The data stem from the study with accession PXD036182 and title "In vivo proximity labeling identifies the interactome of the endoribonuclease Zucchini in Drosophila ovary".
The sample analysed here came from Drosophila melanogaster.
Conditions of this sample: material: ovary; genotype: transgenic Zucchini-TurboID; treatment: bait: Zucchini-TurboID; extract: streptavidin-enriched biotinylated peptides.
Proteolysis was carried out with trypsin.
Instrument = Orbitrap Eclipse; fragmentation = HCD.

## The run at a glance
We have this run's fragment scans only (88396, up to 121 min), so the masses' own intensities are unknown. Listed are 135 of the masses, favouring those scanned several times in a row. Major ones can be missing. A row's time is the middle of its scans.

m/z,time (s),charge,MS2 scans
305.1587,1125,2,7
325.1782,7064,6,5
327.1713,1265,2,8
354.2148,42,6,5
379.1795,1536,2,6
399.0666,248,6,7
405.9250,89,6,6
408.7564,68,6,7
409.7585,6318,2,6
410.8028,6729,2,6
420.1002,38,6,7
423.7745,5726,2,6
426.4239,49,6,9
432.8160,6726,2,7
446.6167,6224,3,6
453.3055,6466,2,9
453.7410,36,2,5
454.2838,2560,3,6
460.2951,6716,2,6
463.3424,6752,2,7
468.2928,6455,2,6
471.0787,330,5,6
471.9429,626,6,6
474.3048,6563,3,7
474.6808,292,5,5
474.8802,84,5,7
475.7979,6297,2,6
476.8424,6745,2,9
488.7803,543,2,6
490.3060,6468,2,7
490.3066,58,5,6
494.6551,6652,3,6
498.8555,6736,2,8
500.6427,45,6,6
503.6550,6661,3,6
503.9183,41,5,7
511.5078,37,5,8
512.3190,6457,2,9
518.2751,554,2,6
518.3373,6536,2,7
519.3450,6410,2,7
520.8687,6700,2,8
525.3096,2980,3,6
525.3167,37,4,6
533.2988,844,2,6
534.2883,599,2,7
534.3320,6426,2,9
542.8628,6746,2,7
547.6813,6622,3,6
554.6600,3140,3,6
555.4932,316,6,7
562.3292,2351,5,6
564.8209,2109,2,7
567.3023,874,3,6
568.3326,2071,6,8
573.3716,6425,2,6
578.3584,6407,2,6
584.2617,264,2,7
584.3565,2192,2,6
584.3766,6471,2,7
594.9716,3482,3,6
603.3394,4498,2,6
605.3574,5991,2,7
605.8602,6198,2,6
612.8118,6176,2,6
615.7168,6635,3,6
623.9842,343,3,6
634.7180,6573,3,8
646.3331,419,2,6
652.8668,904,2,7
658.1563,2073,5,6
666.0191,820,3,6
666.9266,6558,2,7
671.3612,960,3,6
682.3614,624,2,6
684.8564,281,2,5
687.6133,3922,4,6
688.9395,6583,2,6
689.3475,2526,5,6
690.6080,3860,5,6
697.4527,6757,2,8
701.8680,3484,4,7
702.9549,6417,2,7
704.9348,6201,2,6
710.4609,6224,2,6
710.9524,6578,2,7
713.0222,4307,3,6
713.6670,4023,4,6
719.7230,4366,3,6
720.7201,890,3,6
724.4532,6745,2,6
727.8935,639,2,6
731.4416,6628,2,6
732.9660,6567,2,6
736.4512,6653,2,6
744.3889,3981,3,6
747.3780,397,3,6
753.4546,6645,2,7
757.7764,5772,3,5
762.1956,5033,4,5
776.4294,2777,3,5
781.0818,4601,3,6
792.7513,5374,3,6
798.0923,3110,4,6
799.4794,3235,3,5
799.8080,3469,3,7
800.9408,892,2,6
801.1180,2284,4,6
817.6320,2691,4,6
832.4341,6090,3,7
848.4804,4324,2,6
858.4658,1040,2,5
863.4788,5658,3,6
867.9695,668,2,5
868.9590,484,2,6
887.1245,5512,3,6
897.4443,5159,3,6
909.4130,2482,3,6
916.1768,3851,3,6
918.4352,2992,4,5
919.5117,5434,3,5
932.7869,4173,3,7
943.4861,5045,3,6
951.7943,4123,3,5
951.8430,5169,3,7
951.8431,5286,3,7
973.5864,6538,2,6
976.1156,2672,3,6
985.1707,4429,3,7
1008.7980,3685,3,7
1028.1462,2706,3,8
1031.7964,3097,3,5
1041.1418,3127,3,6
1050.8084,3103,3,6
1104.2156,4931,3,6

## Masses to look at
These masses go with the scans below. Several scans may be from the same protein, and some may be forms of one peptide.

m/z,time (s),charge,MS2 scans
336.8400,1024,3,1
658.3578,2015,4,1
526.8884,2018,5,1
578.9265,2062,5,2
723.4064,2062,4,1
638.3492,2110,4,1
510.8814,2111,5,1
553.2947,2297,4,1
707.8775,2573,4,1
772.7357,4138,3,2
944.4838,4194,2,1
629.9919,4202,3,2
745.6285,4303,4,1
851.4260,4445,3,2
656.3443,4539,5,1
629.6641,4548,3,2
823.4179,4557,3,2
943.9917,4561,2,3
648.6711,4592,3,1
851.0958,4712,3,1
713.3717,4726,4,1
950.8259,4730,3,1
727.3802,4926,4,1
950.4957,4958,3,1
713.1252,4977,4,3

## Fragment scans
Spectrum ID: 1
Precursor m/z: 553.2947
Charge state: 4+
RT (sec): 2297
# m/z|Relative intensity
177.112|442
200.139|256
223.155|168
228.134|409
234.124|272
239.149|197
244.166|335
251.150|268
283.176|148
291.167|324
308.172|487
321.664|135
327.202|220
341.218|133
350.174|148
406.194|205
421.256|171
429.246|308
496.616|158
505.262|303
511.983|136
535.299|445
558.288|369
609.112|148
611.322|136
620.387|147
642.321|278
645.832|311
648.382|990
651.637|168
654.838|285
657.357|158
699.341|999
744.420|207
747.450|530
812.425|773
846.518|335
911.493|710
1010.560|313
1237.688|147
Explained peaks:
y2	244.166
y4	429.246
y5	558.288
y6	657.357
b6	642.321
b6^2+	321.664
b11-18^2+	611.322
Top hit: EAGVERFIHLSSLNVEANPK
Reliability: probable

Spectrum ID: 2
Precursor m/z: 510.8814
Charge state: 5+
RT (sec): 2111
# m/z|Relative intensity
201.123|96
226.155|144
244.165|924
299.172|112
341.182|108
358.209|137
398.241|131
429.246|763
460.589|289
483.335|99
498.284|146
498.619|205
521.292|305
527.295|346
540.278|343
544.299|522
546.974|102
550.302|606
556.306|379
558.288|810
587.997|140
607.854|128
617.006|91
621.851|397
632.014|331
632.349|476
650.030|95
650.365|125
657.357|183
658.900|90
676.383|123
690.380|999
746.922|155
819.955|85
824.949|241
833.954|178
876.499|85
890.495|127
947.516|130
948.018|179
Against scan 1, this peptide measures about 340.22 Da heavier. Shared peaks include scan 1's y2, y4, y5 and y6.
Explained peaks:
y2	244.165
y3	358.209
y4	429.246
y5	558.288
y6	657.357
b11^2+	621.851
b12^2+	690.380
b12^3+	460.589
b13^2+	746.922
b13^3+	498.284
b14^3+	527.295
b15^2+	833.954
b15^3+	556.306
b16^2+	890.495
b17^2+	947.516
b17^3+	632.014
y2-18	226.155
y3-17	341.182
y5-18	540.278
b15-18^2+	824.949
internal LS	201.123
b13^3+ isotope	498.619
b17^3+ isotope	632.349
b17^2+ isotope	948.018
Top hit: IAREAGVERFIHLSSLNVEANPK
Reliability: secure

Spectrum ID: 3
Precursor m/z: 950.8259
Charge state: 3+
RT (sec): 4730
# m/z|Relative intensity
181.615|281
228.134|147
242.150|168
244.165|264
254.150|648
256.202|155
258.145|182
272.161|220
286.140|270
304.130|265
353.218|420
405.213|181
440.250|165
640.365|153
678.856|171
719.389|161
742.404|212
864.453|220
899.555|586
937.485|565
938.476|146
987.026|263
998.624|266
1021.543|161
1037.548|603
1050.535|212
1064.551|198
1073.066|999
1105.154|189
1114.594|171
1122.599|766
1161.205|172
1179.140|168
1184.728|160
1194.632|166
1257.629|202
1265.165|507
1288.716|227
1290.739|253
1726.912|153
Explained peaks:
y6	719.389
y10	1194.632
y16	1726.912
y17^2+	937.485
y18^2+	987.026
y19^2+	1037.548
y20^2+	1073.066
y21^2+	1122.599
y22^2+	1179.140
y24^2+	1265.165
y20-17^2+	1064.551
b3-18	304.130
internal VAT-18	254.150
internal VAT	272.161
internal N[Deamidated]GI	286.140
internal TVFG	405.213
Top hit: SSFN[Deamidated]GIVATVFGATGFVGRYVC[Carbamidomethyl]NKLGK
Reliability: probable

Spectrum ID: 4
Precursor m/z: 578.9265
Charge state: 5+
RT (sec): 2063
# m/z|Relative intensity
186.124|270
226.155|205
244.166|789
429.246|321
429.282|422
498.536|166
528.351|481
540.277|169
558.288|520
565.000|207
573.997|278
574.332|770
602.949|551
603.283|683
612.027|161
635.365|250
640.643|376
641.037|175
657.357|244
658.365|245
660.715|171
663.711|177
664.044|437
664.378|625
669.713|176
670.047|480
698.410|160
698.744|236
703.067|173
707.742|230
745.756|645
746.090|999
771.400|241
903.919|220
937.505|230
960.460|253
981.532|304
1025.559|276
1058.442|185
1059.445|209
Against scan 2, this peptide measures about 340.23 Da heavier. Shared peaks include that scan's y2, y4, y5 and y6. Moved by the same mass, divided by the ion's charge: that scan's b12^3+ to 573.997 (b15^3+ here), b15^3+ to 669.713 (b18^3+ here).
Explained peaks:
y2	244.166
y4	429.246
y5	558.288
y6	657.357
y7	771.400
b15^3+	573.997
b18^3+	669.713
y2-18	226.155
y5-18	540.277
Top hit: IARIAREAGVERFIHLSSLNVEANPK
Reliability: probable

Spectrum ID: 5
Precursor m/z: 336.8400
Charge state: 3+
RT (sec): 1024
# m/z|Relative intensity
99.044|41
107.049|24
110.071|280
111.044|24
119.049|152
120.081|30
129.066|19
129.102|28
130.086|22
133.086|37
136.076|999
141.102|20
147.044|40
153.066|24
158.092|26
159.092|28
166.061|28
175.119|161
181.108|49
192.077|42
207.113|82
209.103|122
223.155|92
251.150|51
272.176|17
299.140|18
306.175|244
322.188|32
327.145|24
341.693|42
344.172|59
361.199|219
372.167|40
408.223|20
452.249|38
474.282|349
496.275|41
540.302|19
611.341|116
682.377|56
Explained peaks:
y1	175.119
y2	361.199
y3	474.282
y4	611.341
y4^2+	306.175
y5	682.377
y5^2+	341.693
y1-17	158.092
y2-17	344.172
a2	299.140
internal AH-28	181.108
internal AH	209.103
internal HI-28	223.155
internal HI	251.150
internal AHI	322.188
internal YAH	372.167
imm(H)	110.071
imm(Y)	136.076
imm(W)	159.092
Top hit: YYAHIWR
Reliability: secure

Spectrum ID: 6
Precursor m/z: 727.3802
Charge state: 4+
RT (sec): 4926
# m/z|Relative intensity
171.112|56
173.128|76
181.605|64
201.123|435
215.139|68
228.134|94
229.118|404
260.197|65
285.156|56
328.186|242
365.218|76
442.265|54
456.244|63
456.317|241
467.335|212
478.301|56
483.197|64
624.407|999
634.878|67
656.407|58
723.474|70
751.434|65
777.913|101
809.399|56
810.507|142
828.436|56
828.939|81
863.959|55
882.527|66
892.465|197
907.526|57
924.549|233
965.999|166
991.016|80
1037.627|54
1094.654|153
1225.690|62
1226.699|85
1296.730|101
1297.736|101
Explained peaks:
y13^2+	777.913
y14^2+	828.436
y15^2+	863.959
y16^2+	892.465
y17^2+	965.999
y14^2+ isotope	828.939
Top hit: SSFNGIVATVFGATGFVGRYVC[Carbamidomethyl]NK[Carbamidomethyl]LGK
Reliability: outside chance

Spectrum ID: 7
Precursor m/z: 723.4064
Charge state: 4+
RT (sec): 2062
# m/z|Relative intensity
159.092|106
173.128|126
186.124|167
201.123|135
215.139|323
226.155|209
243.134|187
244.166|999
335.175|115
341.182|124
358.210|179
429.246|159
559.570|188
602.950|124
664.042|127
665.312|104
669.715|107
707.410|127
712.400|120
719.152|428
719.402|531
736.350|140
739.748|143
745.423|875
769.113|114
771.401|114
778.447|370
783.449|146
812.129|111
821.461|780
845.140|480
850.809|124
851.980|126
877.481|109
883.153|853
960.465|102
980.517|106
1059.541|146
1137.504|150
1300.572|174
Same neutral mass as scan 4, in a different charge state and at about the same time. Recurring here: that scan's b18^3+, y2, y4 and y7.
Explained peaks:
y2	244.166
y3	358.210
y4	429.246
y7	771.401
b18^3+	669.715
b19^3+	707.410
b20^3+	745.423
b21^3+	778.447
b22^3+	821.461
b23^3+	845.140
b24^3+	883.153
y2-18	226.155
y3-17	341.182
b14-17^2+	783.449
b15-17^2+	851.980
parent-17^4+	719.152
internal LS-28	173.128
internal LS	201.123
parent-17^4+ isotope	719.402
Top hit: IARIAREAGVERFIHLSSLNVEANPK
Reliability: probable

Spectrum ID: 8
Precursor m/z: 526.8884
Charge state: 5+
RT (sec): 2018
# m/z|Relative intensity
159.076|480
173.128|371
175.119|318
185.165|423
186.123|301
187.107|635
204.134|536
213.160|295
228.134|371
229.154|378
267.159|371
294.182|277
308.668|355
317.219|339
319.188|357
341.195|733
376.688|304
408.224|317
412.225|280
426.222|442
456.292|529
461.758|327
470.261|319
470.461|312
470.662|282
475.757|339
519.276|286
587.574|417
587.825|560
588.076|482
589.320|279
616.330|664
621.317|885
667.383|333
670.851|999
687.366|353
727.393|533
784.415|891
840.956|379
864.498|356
Explained peaks:
y2	294.182
y3	408.224
y5^2+	319.188
y10^2+	621.317
y11^2+	670.851
y12^2+	727.393
y13^2+	784.415
y14^2+	840.956
b7^2+	376.688
b8^2+	426.222
b9^2+	475.757
b11^2+	589.320
a2	159.076
Top hit: DAVKHSNVVINLVGRDFETKNFK
Reliability: probable

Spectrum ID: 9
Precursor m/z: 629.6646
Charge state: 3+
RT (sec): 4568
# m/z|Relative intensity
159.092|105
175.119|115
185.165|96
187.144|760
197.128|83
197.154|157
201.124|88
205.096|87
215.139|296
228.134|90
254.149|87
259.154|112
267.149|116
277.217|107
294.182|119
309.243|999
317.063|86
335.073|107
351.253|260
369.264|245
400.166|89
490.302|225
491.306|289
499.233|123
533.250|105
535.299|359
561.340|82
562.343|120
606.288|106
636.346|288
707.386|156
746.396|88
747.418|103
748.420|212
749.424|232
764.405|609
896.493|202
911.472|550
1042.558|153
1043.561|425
Explained peaks:
y1	175.119
y5	535.299
y6	636.346
y7	707.386
y8	764.405
y9	911.472
b6	606.288
y8-18	746.396
Top hit: SSFNGIVATVFGATGFVGR
Reliability: probable

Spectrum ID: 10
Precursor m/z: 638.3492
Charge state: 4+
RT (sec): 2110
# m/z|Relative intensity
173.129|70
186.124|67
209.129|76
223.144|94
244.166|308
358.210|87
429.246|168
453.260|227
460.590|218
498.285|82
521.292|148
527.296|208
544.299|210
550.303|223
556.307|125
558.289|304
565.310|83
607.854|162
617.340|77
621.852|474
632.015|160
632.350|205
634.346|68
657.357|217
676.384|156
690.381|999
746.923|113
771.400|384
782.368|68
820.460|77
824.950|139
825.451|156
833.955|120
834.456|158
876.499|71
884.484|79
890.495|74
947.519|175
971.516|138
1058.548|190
The same neutral mass as scan 2, in a different charge state and at about the same time. Recurring here: scan 2's b16^2+, b17^2+, b17^3+, y2, y3, y4, y5 and y6.
Explained peaks:
y2	244.166
y3	358.210
y4	429.246
y5	558.289
y6	657.357
y7	771.400
y8	884.484
y9	971.516
y10	1058.548
b10^2+	565.310
b11^2+	621.852
b12^2+	690.381
b12^3+	460.590
b13^2+	746.923
b13^3+	498.285
b14^3+	527.296
b15^2+	833.955
b15^3+	556.307
b16^2+	890.495
b17^2+	947.519
b17^3+	632.015
b15-18^2+	824.950
b17^3+ isotope	632.350
b15-18^2+ isotope	825.451
b15^2+ isotope	834.456
Top hit: IAREAGVERFIHLSSLNVEANPK
Reliability: secure

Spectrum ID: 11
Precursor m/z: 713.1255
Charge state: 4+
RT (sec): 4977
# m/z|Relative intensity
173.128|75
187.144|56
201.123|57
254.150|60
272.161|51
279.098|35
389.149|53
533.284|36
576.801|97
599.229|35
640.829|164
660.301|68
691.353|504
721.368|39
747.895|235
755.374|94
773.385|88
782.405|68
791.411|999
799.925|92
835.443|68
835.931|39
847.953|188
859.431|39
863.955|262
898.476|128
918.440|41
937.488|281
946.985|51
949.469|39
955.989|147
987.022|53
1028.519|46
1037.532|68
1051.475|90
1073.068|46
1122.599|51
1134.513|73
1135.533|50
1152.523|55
Relative to scan 3, the neutral mass is about 0.98 Da lighter. The peaks in common include scan 3's y17^2+, y18^2+, y20^2+ and y21^2+.
Explained peaks:
y14^2+	799.925
y15^2+	835.443
y16^2+	863.955
y17^2+	937.488
y18^2+	987.022
y20^2+	1073.068
y21^2+	1122.599
y14-17^2+	791.411
b9-18	859.431
internal TV-28	173.128
internal TV	201.123
Top hit: SSFNGIVATVFGATGFVGRYVC[Carbamidomethyl]NKLGK
Reliability: probable
Likely co-fragmented peptide: LGTLC[Carbamidomethyl]DLYDTLSITQSVIFC[Carbamidomethyl]NTRR, 4+, precursor 712.36. Ions: b3 272.161, b6 660.301, b7 773.385, b9 1051.475, b10 1152.523

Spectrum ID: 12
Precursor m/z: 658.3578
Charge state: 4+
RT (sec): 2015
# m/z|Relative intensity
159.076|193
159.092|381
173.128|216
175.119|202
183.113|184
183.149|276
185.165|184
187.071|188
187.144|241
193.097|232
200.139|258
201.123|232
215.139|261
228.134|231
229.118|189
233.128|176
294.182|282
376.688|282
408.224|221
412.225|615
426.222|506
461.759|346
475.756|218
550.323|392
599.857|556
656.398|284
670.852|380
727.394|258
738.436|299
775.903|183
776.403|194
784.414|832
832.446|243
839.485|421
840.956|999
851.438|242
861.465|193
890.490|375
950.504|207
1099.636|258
The same neutral mass as scan 8, in a different charge state and at about the same time. Shared peaks include scan 8's b8^2+, b9^2+, y2, y3, y11^2+, y12^2+, y13^2+ and y14^2+.
Explained peaks:
y2	294.182
y3	408.224
y11^2+	670.852
y12^2+	727.394
y13^2+	784.414
y14^2+	840.956
y15^2+	890.490
b2	187.071
b7^2+	376.688
b8	851.438
b8^2+	426.222
b9	950.504
b9^2+	475.756
y13-17^2+	775.903
y14-17^2+	832.446
a2	159.076
internal IN-28	200.139
internal IN	228.134
y13-17^2+ isotope	776.403
Top hit: DAVKHSNVVINLVGRDFETKNFK
Reliability: probable

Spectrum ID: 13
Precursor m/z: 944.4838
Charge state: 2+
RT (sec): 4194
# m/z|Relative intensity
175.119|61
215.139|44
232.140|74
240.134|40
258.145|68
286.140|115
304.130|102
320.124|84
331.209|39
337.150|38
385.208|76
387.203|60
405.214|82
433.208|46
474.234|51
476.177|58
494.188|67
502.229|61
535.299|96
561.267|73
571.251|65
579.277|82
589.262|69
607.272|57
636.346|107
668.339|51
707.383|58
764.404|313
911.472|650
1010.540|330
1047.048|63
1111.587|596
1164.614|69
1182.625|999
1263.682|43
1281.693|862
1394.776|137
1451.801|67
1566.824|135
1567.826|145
Against scan 9, the neutral mass is about 0.98 Da heavier. Recurring here: scan 9's y1, y5, y6, y7, y8 and y9. Shifted by that mass: that scan's b6 to 607.272.
Explained peaks:
y1	175.119
y2	232.140
y3	331.209
y5	535.299
y6	636.346
y7	707.383
y8	764.404
y9	911.472
y10	1010.540
y11	1111.587
y12	1182.625
y13	1281.693
y14	1394.776
y15	1451.801
y16	1566.824
b5	494.188
b6	607.272
y12-18	1164.614
y13-18	1263.682
b3-18	304.130
b5-18	476.177
b6-18	589.262
a6	579.277
internal N[Deamidated]GI	286.140
internal FN[Deamidated]G	320.124
internal N[Deamidated]GIV	385.208
internal TVFG	405.214
internal FN[Deamidated]GI	433.208
y16 isotope	1567.826
Top hit: SSFN[Deamidated]GIVATVFGATGFVGR
Reliability: secure

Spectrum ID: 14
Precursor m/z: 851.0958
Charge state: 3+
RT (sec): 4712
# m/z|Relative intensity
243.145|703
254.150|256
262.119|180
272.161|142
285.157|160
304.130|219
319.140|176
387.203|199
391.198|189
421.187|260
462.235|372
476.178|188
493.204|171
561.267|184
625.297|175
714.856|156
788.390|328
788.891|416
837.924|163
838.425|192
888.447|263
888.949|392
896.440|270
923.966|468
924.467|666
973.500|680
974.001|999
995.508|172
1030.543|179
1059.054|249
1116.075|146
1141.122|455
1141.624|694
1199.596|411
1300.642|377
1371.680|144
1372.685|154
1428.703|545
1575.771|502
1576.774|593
Against scan 11, the neutral mass is about 298.21 Da lighter. Moved by the same mass, divided by the ion's charge: that scan's y16^2+ to 714.856 (y13^2+ here), y17^2+ to 788.390 (y14^2+ here), y18^2+ to 837.924 (y15^2+ here), y20^2+ to 923.966 (y17^2+ here), y21^2+ to 973.500 (y18^2+ here).
Explained peaks:
y3	421.187
y7	896.440
y8	995.508
y10	1199.596
y11	1300.642
y12	1371.680
y13	1428.703
y13^2+	714.856
y14	1575.771
y14^2+	788.390
y15^2+	837.924
y16^2+	888.447
y17^2+	923.966
y18^2+	973.500
b5	493.204
y2-18	243.145
b3-18	304.130
b5-17	476.178
internal VAT-18	254.150
internal FN	262.119
internal VAT	272.161
internal NGI	285.157
internal FNG	319.140
y14^2+ isotope	788.891
y15^2+ isotope	838.425
y16^2+ isotope	888.949
y17^2+ isotope	924.467
y18^2+ isotope	974.001
y12 isotope	1372.685
y14 isotope	1576.774
Top hit: SSFNGIVATVFGATGFVGRYVC[Carbamidomethyl]NK
Reliability: secure

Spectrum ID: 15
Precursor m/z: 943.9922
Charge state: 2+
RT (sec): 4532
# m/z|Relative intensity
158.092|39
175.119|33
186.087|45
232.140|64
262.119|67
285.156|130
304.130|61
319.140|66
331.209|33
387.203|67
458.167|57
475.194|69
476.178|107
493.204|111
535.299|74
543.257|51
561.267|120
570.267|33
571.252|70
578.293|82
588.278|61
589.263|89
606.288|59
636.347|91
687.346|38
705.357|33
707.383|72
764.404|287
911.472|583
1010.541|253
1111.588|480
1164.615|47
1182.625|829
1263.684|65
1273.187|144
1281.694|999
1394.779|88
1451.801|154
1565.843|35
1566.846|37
The same neutral mass as scan 9, in a different charge state. Shared peaks include that scan's b6, y1, y5, y6, y7, y8 and y9.
Explained peaks:
y1	175.119
y2	232.140
y3	331.209
y5	535.299
y6	636.347
y7	707.383
y8	764.404
y9	911.472
y10	1010.541
y11	1111.588
y12	1182.625
y13	1281.694
y14	1394.779
y15	1451.801
y16	1565.843
b5	493.204
b6	606.288
b7	705.357
y1-17	158.092
y12-18	1164.615
y13-18	1263.684
b3-18	304.130
b5-18	475.194
b5-17	476.178
b6-18	588.278
b6-17	589.263
b7-18	687.346
a6	578.293
internal FN	262.119
internal NGI	285.156
internal FNG	319.140
y16 isotope	1566.846
Top hit: SSFNGIVATVFGATGFVGR
Reliability: secure

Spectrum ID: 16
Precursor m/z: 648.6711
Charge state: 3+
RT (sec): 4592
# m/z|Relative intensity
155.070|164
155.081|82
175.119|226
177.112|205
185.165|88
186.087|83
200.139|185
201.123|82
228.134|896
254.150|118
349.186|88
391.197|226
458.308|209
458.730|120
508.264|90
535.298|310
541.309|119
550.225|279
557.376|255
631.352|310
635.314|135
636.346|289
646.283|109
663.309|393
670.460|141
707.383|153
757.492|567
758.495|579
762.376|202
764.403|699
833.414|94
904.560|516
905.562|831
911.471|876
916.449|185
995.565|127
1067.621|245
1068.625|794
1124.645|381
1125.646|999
Against scan 9, this peptide measures about 57.02 Da heavier. Recurring here: scan 9's y1, y5, y6, y7, y8 and y9. Moved by the same mass: scan 9's b6 to 663.309.
Explained peaks:
y1	175.119
y5	535.298
y6	636.346
y7	707.383
y8	764.403
y9	911.471
b5	550.225
b6	663.309
b7	762.376
b8	833.414
b6-17	646.283
b9-18	916.449
a6	635.314
Top hit: [Carbamidomethyl]-SSFNGIVATVFGATGFVGR
Reliability: uncertain

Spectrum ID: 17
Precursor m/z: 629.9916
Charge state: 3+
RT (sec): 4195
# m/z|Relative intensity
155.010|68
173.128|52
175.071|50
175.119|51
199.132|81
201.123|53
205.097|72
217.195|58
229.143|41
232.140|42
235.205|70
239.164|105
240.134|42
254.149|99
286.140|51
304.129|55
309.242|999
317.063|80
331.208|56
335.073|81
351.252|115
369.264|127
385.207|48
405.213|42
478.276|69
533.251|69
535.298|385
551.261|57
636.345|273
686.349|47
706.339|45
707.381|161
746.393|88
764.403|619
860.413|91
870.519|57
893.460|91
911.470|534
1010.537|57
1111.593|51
Same neutral mass as scan 13, in a different charge state and at about the same time. Shared peaks include scan 13's y3, y5, y6, y7, y8, y9, y10 and y11.
Explained peaks:
y1	175.119
y2	232.140
y3	331.208
y4	478.276
y5	535.298
y6	636.345
y7	707.381
y8	764.403
y9	911.470
y10	1010.537
y11	1111.593
b2	175.071
b7	706.339
y8-18	746.393
y9-18	893.460
b3-18	304.129
b9-18	860.413
internal TV-28	173.128
internal TV	201.123
internal FG	205.097
internal N[Deamidated]GI	286.140
internal N[Deamidated]GIV	385.207
internal TVFG	405.213
Top hit: SSFN[Deamidated]GIVATVFGATGFVGR
Reliability: probable

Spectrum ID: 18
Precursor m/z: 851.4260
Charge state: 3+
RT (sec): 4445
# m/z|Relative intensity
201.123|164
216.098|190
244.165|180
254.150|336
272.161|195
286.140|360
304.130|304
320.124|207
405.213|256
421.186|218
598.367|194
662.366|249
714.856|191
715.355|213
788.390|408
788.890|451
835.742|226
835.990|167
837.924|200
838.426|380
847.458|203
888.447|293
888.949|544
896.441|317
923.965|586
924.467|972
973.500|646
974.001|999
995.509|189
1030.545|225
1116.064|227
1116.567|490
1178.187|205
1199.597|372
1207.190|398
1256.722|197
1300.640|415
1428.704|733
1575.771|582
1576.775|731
Relative to scan 14, the neutral mass is about 0.99 Da heavier. The peaks in common include that scan's y13, y13^2+, y14, y14^2+, y15^2+, y16^2+, y17^2+ and y18^2+.
Explained peaks:
y3	421.186
y7	896.441
y8	995.509
y10	1199.597
y11	1300.640
y13	1428.704
y13^2+	714.856
y14	1575.771
y14^2+	788.390
y15^2+	837.924
y16^2+	888.447
y17^2+	923.965
y18^2+	973.500
y21^2+	1116.064
b3-18	304.130
internal VAT-18	254.150
internal VAT	272.161
internal N[Deamidated]GI	286.140
internal FN[Deamidated]G	320.124
internal TVFG	405.213
y13^2+ isotope	715.355
y14^2+ isotope	788.890
y15^2+ isotope	838.426
y16^2+ isotope	888.949
y17^2+ isotope	924.467
y18^2+ isotope	974.001
y21^2+ isotope	1116.567
y14 isotope	1576.775
Top hit: SSFN[Deamidated]GIVATVFGATGFVGRYVC[Carbamidomethyl]NK
Reliability: probable

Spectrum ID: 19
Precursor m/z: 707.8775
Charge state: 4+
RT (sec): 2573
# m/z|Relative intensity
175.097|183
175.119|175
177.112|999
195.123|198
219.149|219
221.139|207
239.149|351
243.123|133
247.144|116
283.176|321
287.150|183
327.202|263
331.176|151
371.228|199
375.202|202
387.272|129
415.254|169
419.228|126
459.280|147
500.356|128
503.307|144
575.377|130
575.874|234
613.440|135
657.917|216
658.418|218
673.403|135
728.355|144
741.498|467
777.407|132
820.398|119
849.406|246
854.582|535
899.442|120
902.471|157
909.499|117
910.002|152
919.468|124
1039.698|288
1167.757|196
Explained peaks:
b8	902.471
b14^2+	777.407
Top hit: EAGVERFIHLSSLNVEANPKDLYVK
Reliability: uncertain
Other contenders: QLEDGRTLSDYNIQKESTLHLVLR, outside chance
The fragments do not clearly separate these candidates.

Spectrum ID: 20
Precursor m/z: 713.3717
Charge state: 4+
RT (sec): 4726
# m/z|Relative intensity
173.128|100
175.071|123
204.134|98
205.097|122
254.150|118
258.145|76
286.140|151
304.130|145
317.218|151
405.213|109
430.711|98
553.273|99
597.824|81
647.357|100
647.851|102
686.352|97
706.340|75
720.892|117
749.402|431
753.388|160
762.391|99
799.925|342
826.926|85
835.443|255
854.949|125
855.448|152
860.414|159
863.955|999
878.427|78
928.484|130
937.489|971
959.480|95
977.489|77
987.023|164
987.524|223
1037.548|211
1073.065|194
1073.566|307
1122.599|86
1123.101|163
Same neutral mass as scan 3, in a different charge state and at about the same time. Shared peaks include that scan's y17^2+, y18^2+, y19^2+, y20^2+ and y21^2+.
Explained peaks:
y2	204.134
y3	317.218
y10^2+	597.824
y11^2+	647.357
y12^2+	720.892
y13^2+	749.402
y14^2+	799.925
y15^2+	835.443
y16^2+	863.955
y17^2+	937.489
y18^2+	987.023
y19^2+	1037.548
y20^2+	1073.065
y21^2+	1122.599
b2	175.071
b7	706.340
b9	878.427
b10	977.489
y15-17^2+	826.926
y16-18^2+	854.949
y16-17^2+	855.448
y17-18^2+	928.484
b3-18	304.130
b9-18	860.414
b10-18	959.480
internal FG	205.097
internal N[Deamidated]GI	286.140
internal TVFG	405.213
y18^2+ isotope	987.524
y20^2+ isotope	1073.566
y21^2+ isotope	1123.101
Top hit: SSFN[Deamidated]GIVATVFGATGFVGRYVC[Carbamidomethyl]NKLGK
Reliability: probable

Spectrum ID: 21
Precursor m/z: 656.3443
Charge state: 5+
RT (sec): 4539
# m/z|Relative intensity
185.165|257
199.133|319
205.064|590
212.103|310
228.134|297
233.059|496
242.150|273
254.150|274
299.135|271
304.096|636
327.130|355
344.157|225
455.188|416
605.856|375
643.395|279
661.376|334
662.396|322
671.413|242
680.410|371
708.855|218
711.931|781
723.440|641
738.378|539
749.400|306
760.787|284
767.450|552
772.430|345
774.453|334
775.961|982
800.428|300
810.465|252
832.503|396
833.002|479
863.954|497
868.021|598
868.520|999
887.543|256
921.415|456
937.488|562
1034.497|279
Against scan 20, the neutral mass is about 427.23 Da heavier. Shared peaks include that scan's y13^2+, y16^2+ and y17^2+.
Explained peaks:
y13^2+	749.400
y16^2+	863.954
y17^2+	937.488
b10	921.415
b11	1034.497
Top hit: GTGGRSSFNGIVATVFGATGFVGRYVC[Carbamidomethyl]NKLGK
Reliability: uncertain

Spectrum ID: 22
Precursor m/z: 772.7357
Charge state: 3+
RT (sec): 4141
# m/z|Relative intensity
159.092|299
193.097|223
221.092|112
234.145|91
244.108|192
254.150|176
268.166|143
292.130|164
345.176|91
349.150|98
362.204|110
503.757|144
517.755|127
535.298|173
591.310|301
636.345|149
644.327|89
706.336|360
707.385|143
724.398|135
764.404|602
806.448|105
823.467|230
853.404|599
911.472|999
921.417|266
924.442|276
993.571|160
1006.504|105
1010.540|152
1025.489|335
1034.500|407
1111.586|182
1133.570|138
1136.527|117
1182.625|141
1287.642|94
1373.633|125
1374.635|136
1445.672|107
Explained peaks:
y5	535.298
y6	636.345
y7	707.385
y8	764.404
y9	911.472
y10	1010.540
y11	1111.586
y12	1182.625
b10	921.417
b11	1034.500
b11^2+	517.755
b12	1133.570
b14-18	1287.642
b14-18^2+	644.327
a11	1006.504
internal SFN	349.150
Top hit: GTGGRSSFNGIVATVFGATGFVGR isolated at M+1
Reliability: probable

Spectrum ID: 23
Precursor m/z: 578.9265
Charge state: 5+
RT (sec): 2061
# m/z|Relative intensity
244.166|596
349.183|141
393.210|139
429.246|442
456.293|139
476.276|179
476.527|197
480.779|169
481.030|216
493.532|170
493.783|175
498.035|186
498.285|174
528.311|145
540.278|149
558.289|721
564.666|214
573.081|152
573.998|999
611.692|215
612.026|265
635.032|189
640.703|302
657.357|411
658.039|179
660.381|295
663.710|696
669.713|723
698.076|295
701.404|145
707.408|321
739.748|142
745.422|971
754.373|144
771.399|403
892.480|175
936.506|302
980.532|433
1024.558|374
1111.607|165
The same precursor as scan 4 and at about the same time. The peaks in common include that scan's b15^3+, b18^3+, y2, y4, y5, y6 and y7.
Explained peaks:
y2	244.166
y4	429.246
y5	558.289
y6	657.357
y7	771.399
b14^3+	528.311
b15^3+	573.998
b16^3+	611.692
b17^3+	640.703
b18^3+	669.713
b19^3+	707.408
b20^3+	745.422
y5-18	540.278
y7-17	754.373
b16^3+ isotope	612.026
Top hit: IARIAREAGVERFIHLSSLNVEANPK
Reliability: probable

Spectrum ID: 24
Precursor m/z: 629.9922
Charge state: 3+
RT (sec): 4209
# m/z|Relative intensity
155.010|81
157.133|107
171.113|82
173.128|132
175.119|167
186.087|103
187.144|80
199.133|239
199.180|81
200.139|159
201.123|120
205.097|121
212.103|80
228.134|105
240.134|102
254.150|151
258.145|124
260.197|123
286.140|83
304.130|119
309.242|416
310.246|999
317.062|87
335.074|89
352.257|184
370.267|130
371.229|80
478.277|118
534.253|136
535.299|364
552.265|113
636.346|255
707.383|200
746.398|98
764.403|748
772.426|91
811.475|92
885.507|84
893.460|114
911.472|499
Same neutral mass as scan 13, at another charge and at about the same time. Shared peaks include scan 13's y1, y5, y6, y7, y8 and y9.
Explained peaks:
y1	175.119
y4	478.277
y5	535.299
y6	636.346
y7	707.383
y8	764.403
y9	911.472
y8-18	746.398
y9-18	893.460
b3-18	304.130
internal N[Deamidated]GI	286.140
internal VATV	371.229
Top hit: SSFN[Deamidated]GIVATVFGATGFVGR
Reliability: favoured

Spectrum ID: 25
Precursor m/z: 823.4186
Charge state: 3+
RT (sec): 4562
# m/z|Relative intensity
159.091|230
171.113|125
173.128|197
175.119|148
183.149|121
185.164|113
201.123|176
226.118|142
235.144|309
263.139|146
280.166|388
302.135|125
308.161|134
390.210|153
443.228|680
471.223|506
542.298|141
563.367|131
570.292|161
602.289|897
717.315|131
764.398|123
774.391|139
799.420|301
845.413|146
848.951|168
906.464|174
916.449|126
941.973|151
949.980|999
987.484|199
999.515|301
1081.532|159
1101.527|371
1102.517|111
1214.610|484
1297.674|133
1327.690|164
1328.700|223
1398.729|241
Explained peaks:
y1	175.119
y4	390.210
y6	602.289
y7	717.315
y8	845.413
y9	916.449
y10	987.484
y11	1101.527
y12	1214.610
y13	1327.690
y14	1398.729
y16^2+	799.420
y17^2+	848.951
y18^2+	906.464
y19^2+	949.980
y20^2+	999.515
b3	308.161
b4	471.223
b5	570.292
a3	280.166
a4	443.228
a5	542.298
internal VA	171.113
internal VY-28	235.144
internal VY	263.139
internal VSD	302.135
y13 isotope	1328.700
Top hit: [Gln->pyro-Glu]-QPVYVSDVAQAIINAAKDPDSAGR
Reliability: secure

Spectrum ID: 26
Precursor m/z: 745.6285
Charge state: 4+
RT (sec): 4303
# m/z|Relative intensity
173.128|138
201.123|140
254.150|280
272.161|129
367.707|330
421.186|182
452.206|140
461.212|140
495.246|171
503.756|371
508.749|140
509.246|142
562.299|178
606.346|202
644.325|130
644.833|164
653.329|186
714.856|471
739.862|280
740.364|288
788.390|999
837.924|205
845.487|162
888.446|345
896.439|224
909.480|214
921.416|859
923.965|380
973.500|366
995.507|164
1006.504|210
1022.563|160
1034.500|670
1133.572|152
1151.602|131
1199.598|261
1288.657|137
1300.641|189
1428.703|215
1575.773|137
Relative to scan 14, this peptide measures about 428.22 Da heavier. The peaks in common include scan 14's y13, y13^2+, y14, y14^2+, y15^2+, y16^2+, y17^2+ and y18^2+. Moved by the same mass: scan 14's b5 to 921.416 (b10 here).
Explained peaks:
y3	421.186
y7	896.439
y8	995.507
y10	1199.598
y11	1300.641
y13	1428.703
y13^2+	714.856
y14	1575.773
y14^2+	788.390
y15^2+	837.924
y16^2+	888.446
y17^2+	923.965
y18^2+	973.500
b10	921.416
b10^2+	461.212
b11	1034.500
b12	1133.572
b14^2+	653.329
b10-18^2+	452.206
b11-18^2+	508.749
b14-18^2+	644.325
a11	1006.504
internal TV-28	173.128
internal TV	201.123
internal VAT-18	254.150
internal VAT	272.161
b11-18^2+ isotope	509.246
b14-18^2+ isotope	644.833
Top hit: GTGGRSSFNGIVATVFGATGFVGRYVC[Carbamidomethyl]NK
Reliability: probable
Likely co-fragmented peptide: LRQAHQIQC[Carbamidomethyl]VEDLVHEIFTVGPNFK, 4+, precursor 745.39. Ions: y5 562.299, b5 606.346, y8 909.480, y9 1022.563, y10 1151.602

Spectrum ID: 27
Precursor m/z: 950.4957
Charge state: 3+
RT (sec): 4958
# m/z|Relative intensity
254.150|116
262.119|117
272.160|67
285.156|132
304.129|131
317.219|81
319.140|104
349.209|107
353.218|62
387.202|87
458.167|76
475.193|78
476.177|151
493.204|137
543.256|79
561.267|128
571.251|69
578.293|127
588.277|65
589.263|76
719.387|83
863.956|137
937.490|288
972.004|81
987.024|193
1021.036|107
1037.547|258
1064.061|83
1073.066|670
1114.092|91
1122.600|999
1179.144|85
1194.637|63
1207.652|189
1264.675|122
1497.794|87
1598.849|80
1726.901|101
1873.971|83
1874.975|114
The same neutral mass as scan 11, in a different charge state and at about the same time. Recurring here: scan 11's y16^2+, y17^2+, y18^2+, y20^2+ and y21^2+.
Explained peaks:
y3	317.219
y6	719.387
y10	1194.637
y13	1497.794
y14	1598.849
y16	1726.901
y16^2+	863.956
y17	1873.971
y17^2+	937.490
y18^2+	987.024
y19^2+	1037.547
y20^2+	1073.066
y21^2+	1122.600
y22^2+	1179.144
y23^2+	1207.652
y24^2+	1264.675
b5	493.204
y20-18^2+	1064.061
y21-17^2+	1114.092
b3-18	304.129
b5-18	475.193
b5-17	476.177
b6-18	588.277
b6-17	589.263
internal VAT-18	254.150
internal FN	262.119
internal VAT	272.160
internal NGI	285.156
internal FNG	319.140
y17 isotope	1874.975
Top hit: SSFNGIVATVFGATGFVGRYVC[Carbamidomethyl]NKLGK
Reliability: secure

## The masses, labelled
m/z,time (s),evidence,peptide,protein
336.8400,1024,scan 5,YYAHIWR,"NADH dehydrogenase [ubiquinone] 1 alpha subcomplex subunit 9, mitochondrial (A0A024E3A5)"
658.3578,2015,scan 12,DAVKHSNVVINLVGRDFETKNFK,"NADH dehydrogenase [ubiquinone] 1 alpha subcomplex subunit 9, mitochondrial (A0A024E3A5)"
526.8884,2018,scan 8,DAVKHSNVVINLVGRDFETKNFK,"NADH dehydrogenase [ubiquinone] 1 alpha subcomplex subunit 9, mitochondrial (A0A024E3A5)"
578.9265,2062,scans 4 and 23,IARIAREAGVERFIHLSSLNVEANPK,"NADH dehydrogenase [ubiquinone] 1 alpha subcomplex subunit 9, mitochondrial (A0A024E3A5)"
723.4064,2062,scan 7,IARIAREAGVERFIHLSSLNVEANPK,"NADH dehydrogenase [ubiquinone] 1 alpha subcomplex subunit 9, mitochondrial (A0A024E3A5)"
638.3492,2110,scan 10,IAREAGVERFIHLSSLNVEANPK,"NADH dehydrogenase [ubiquinone] 1 alpha subcomplex subunit 9, mitochondrial (A0A024E3A5)"
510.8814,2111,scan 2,IAREAGVERFIHLSSLNVEANPK,"NADH dehydrogenase [ubiquinone] 1 alpha subcomplex subunit 9, mitochondrial (A0A024E3A5)"
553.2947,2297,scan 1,EAGVERFIHLSSLNVEANPK,"NADH dehydrogenase [ubiquinone] 1 alpha subcomplex subunit 9, mitochondrial (A0A024E3A5)"
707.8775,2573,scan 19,EAGVERFIHLSSLNVEANPKDLYVK (uncertain),"NADH dehydrogenase [ubiquinone] 1 alpha subcomplex subunit 9, mitochondrial (A0A024E3A5), if the peptide is right"
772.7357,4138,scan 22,GTGGRSSFNGIVATVFGATGFVGR isolated at M+1,"NADH dehydrogenase [ubiquinone] 1 alpha subcomplex subunit 9, mitochondrial (A0A024E3A5)"
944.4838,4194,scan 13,SSFN[Deamidated]GIVATVFGATGFVGR,"NADH dehydrogenase [ubiquinone] 1 alpha subcomplex subunit 9, mitochondrial (A0A024E3A5)"
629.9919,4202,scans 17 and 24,SSFN[Deamidated]GIVATVFGATGFVGR,"NADH dehydrogenase [ubiquinone] 1 alpha subcomplex subunit 9, mitochondrial (A0A024E3A5)"
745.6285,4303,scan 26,GTGGRSSFNGIVATVFGATGFVGRYVC[Carbamidomethyl]NK,"NADH dehydrogenase [ubiquinone] 1 alpha subcomplex subunit 9, mitochondrial (A0A024E3A5)"
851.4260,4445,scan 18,SSFN[Deamidated]GIVATVFGATGFVGRYVC[Carbamidomethyl]NK,"NADH dehydrogenase [ubiquinone] 1 alpha subcomplex subunit 9, mitochondrial (A0A024E3A5)"
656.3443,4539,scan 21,GTGGRSSFNGIVATVFGATGFVGRYVC[Carbamidomethyl]NKLGK (uncertain),"NADH dehydrogenase [ubiquinone] 1 alpha subcomplex subunit 9, mitochondrial (A0A024E3A5), if the peptide is right"
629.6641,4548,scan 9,SSFNGIVATVFGATGFVGR,"NADH dehydrogenase [ubiquinone] 1 alpha subcomplex subunit 9, mitochondrial (A0A024E3A5)"
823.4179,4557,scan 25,[Gln->pyro-Glu]-QPVYVSDVAQAIINAAKDPDSAGR,"NADH dehydrogenase [ubiquinone] 1 alpha subcomplex subunit 9, mitochondrial (A0A024E3A5)"
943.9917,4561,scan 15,SSFNGIVATVFGATGFVGR,"NADH dehydrogenase [ubiquinone] 1 alpha subcomplex subunit 9, mitochondrial (A0A024E3A5)"
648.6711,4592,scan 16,[Carbamidomethyl]-SSFNGIVATVFGATGFVGR (uncertain),"NADH dehydrogenase [ubiquinone] 1 alpha subcomplex subunit 9, mitochondrial (A0A024E3A5), if the peptide is right"
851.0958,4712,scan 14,SSFNGIVATVFGATGFVGRYVC[Carbamidomethyl]NK,"NADH dehydrogenase [ubiquinone] 1 alpha subcomplex subunit 9, mitochondrial (A0A024E3A5)"
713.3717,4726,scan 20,SSFN[Deamidated]GIVATVFGATGFVGRYVC[Carbamidomethyl]NKLGK,"NADH dehydrogenase [ubiquinone] 1 alpha subcomplex subunit 9, mitochondrial (A0A024E3A5)"
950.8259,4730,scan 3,SSFN[Deamidated]GIVATVFGATGFVGRYVC[Carbamidomethyl]NKLGK,"NADH dehydrogenase [ubiquinone] 1 alpha subcomplex subunit 9, mitochondrial (A0A024E3A5)"
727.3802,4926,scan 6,SSFNGIVATVFGATGFVGRYVC[Carbamidomethyl]NK[Carbamidomethyl]LGK (only a guess),"NADH dehydrogenase [ubiquinone] 1 alpha subcomplex subunit 9, mitochondrial (A0A024E3A5), if the peptide is right"
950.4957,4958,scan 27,SSFNGIVATVFGATGFVGRYVC[Carbamidomethyl]NKLGK,"NADH dehydrogenase [ubiquinone] 1 alpha subcomplex subunit 9, mitochondrial (A0A024E3A5)"
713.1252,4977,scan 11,SSFNGIVATVFGATGFVGRYVC[Carbamidomethyl]NKLGK,"NADH dehydrogenase [ubiquinone] 1 alpha subcomplex subunit 9, mitochondrial (A0A024E3A5)"

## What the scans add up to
- Scans 1, 2, 3, 4, 5, 7, 8, 9, 10, 11, 12, 13, 14, 15, 17, 18, 20, 22, 23, 25, 26 and 27: 11 peptides of NADH dehydrogenase [ubiquinone] 1 alpha subcomplex subunit 9, mitochondrial (CG6020-RA, A0A024E3A5). These scans cover residues 54-85, 128-150, 162-187, 233-239 and 257-280 of its 416 residues. Scans 6, 16, 19, 21 and 24 may belong here too.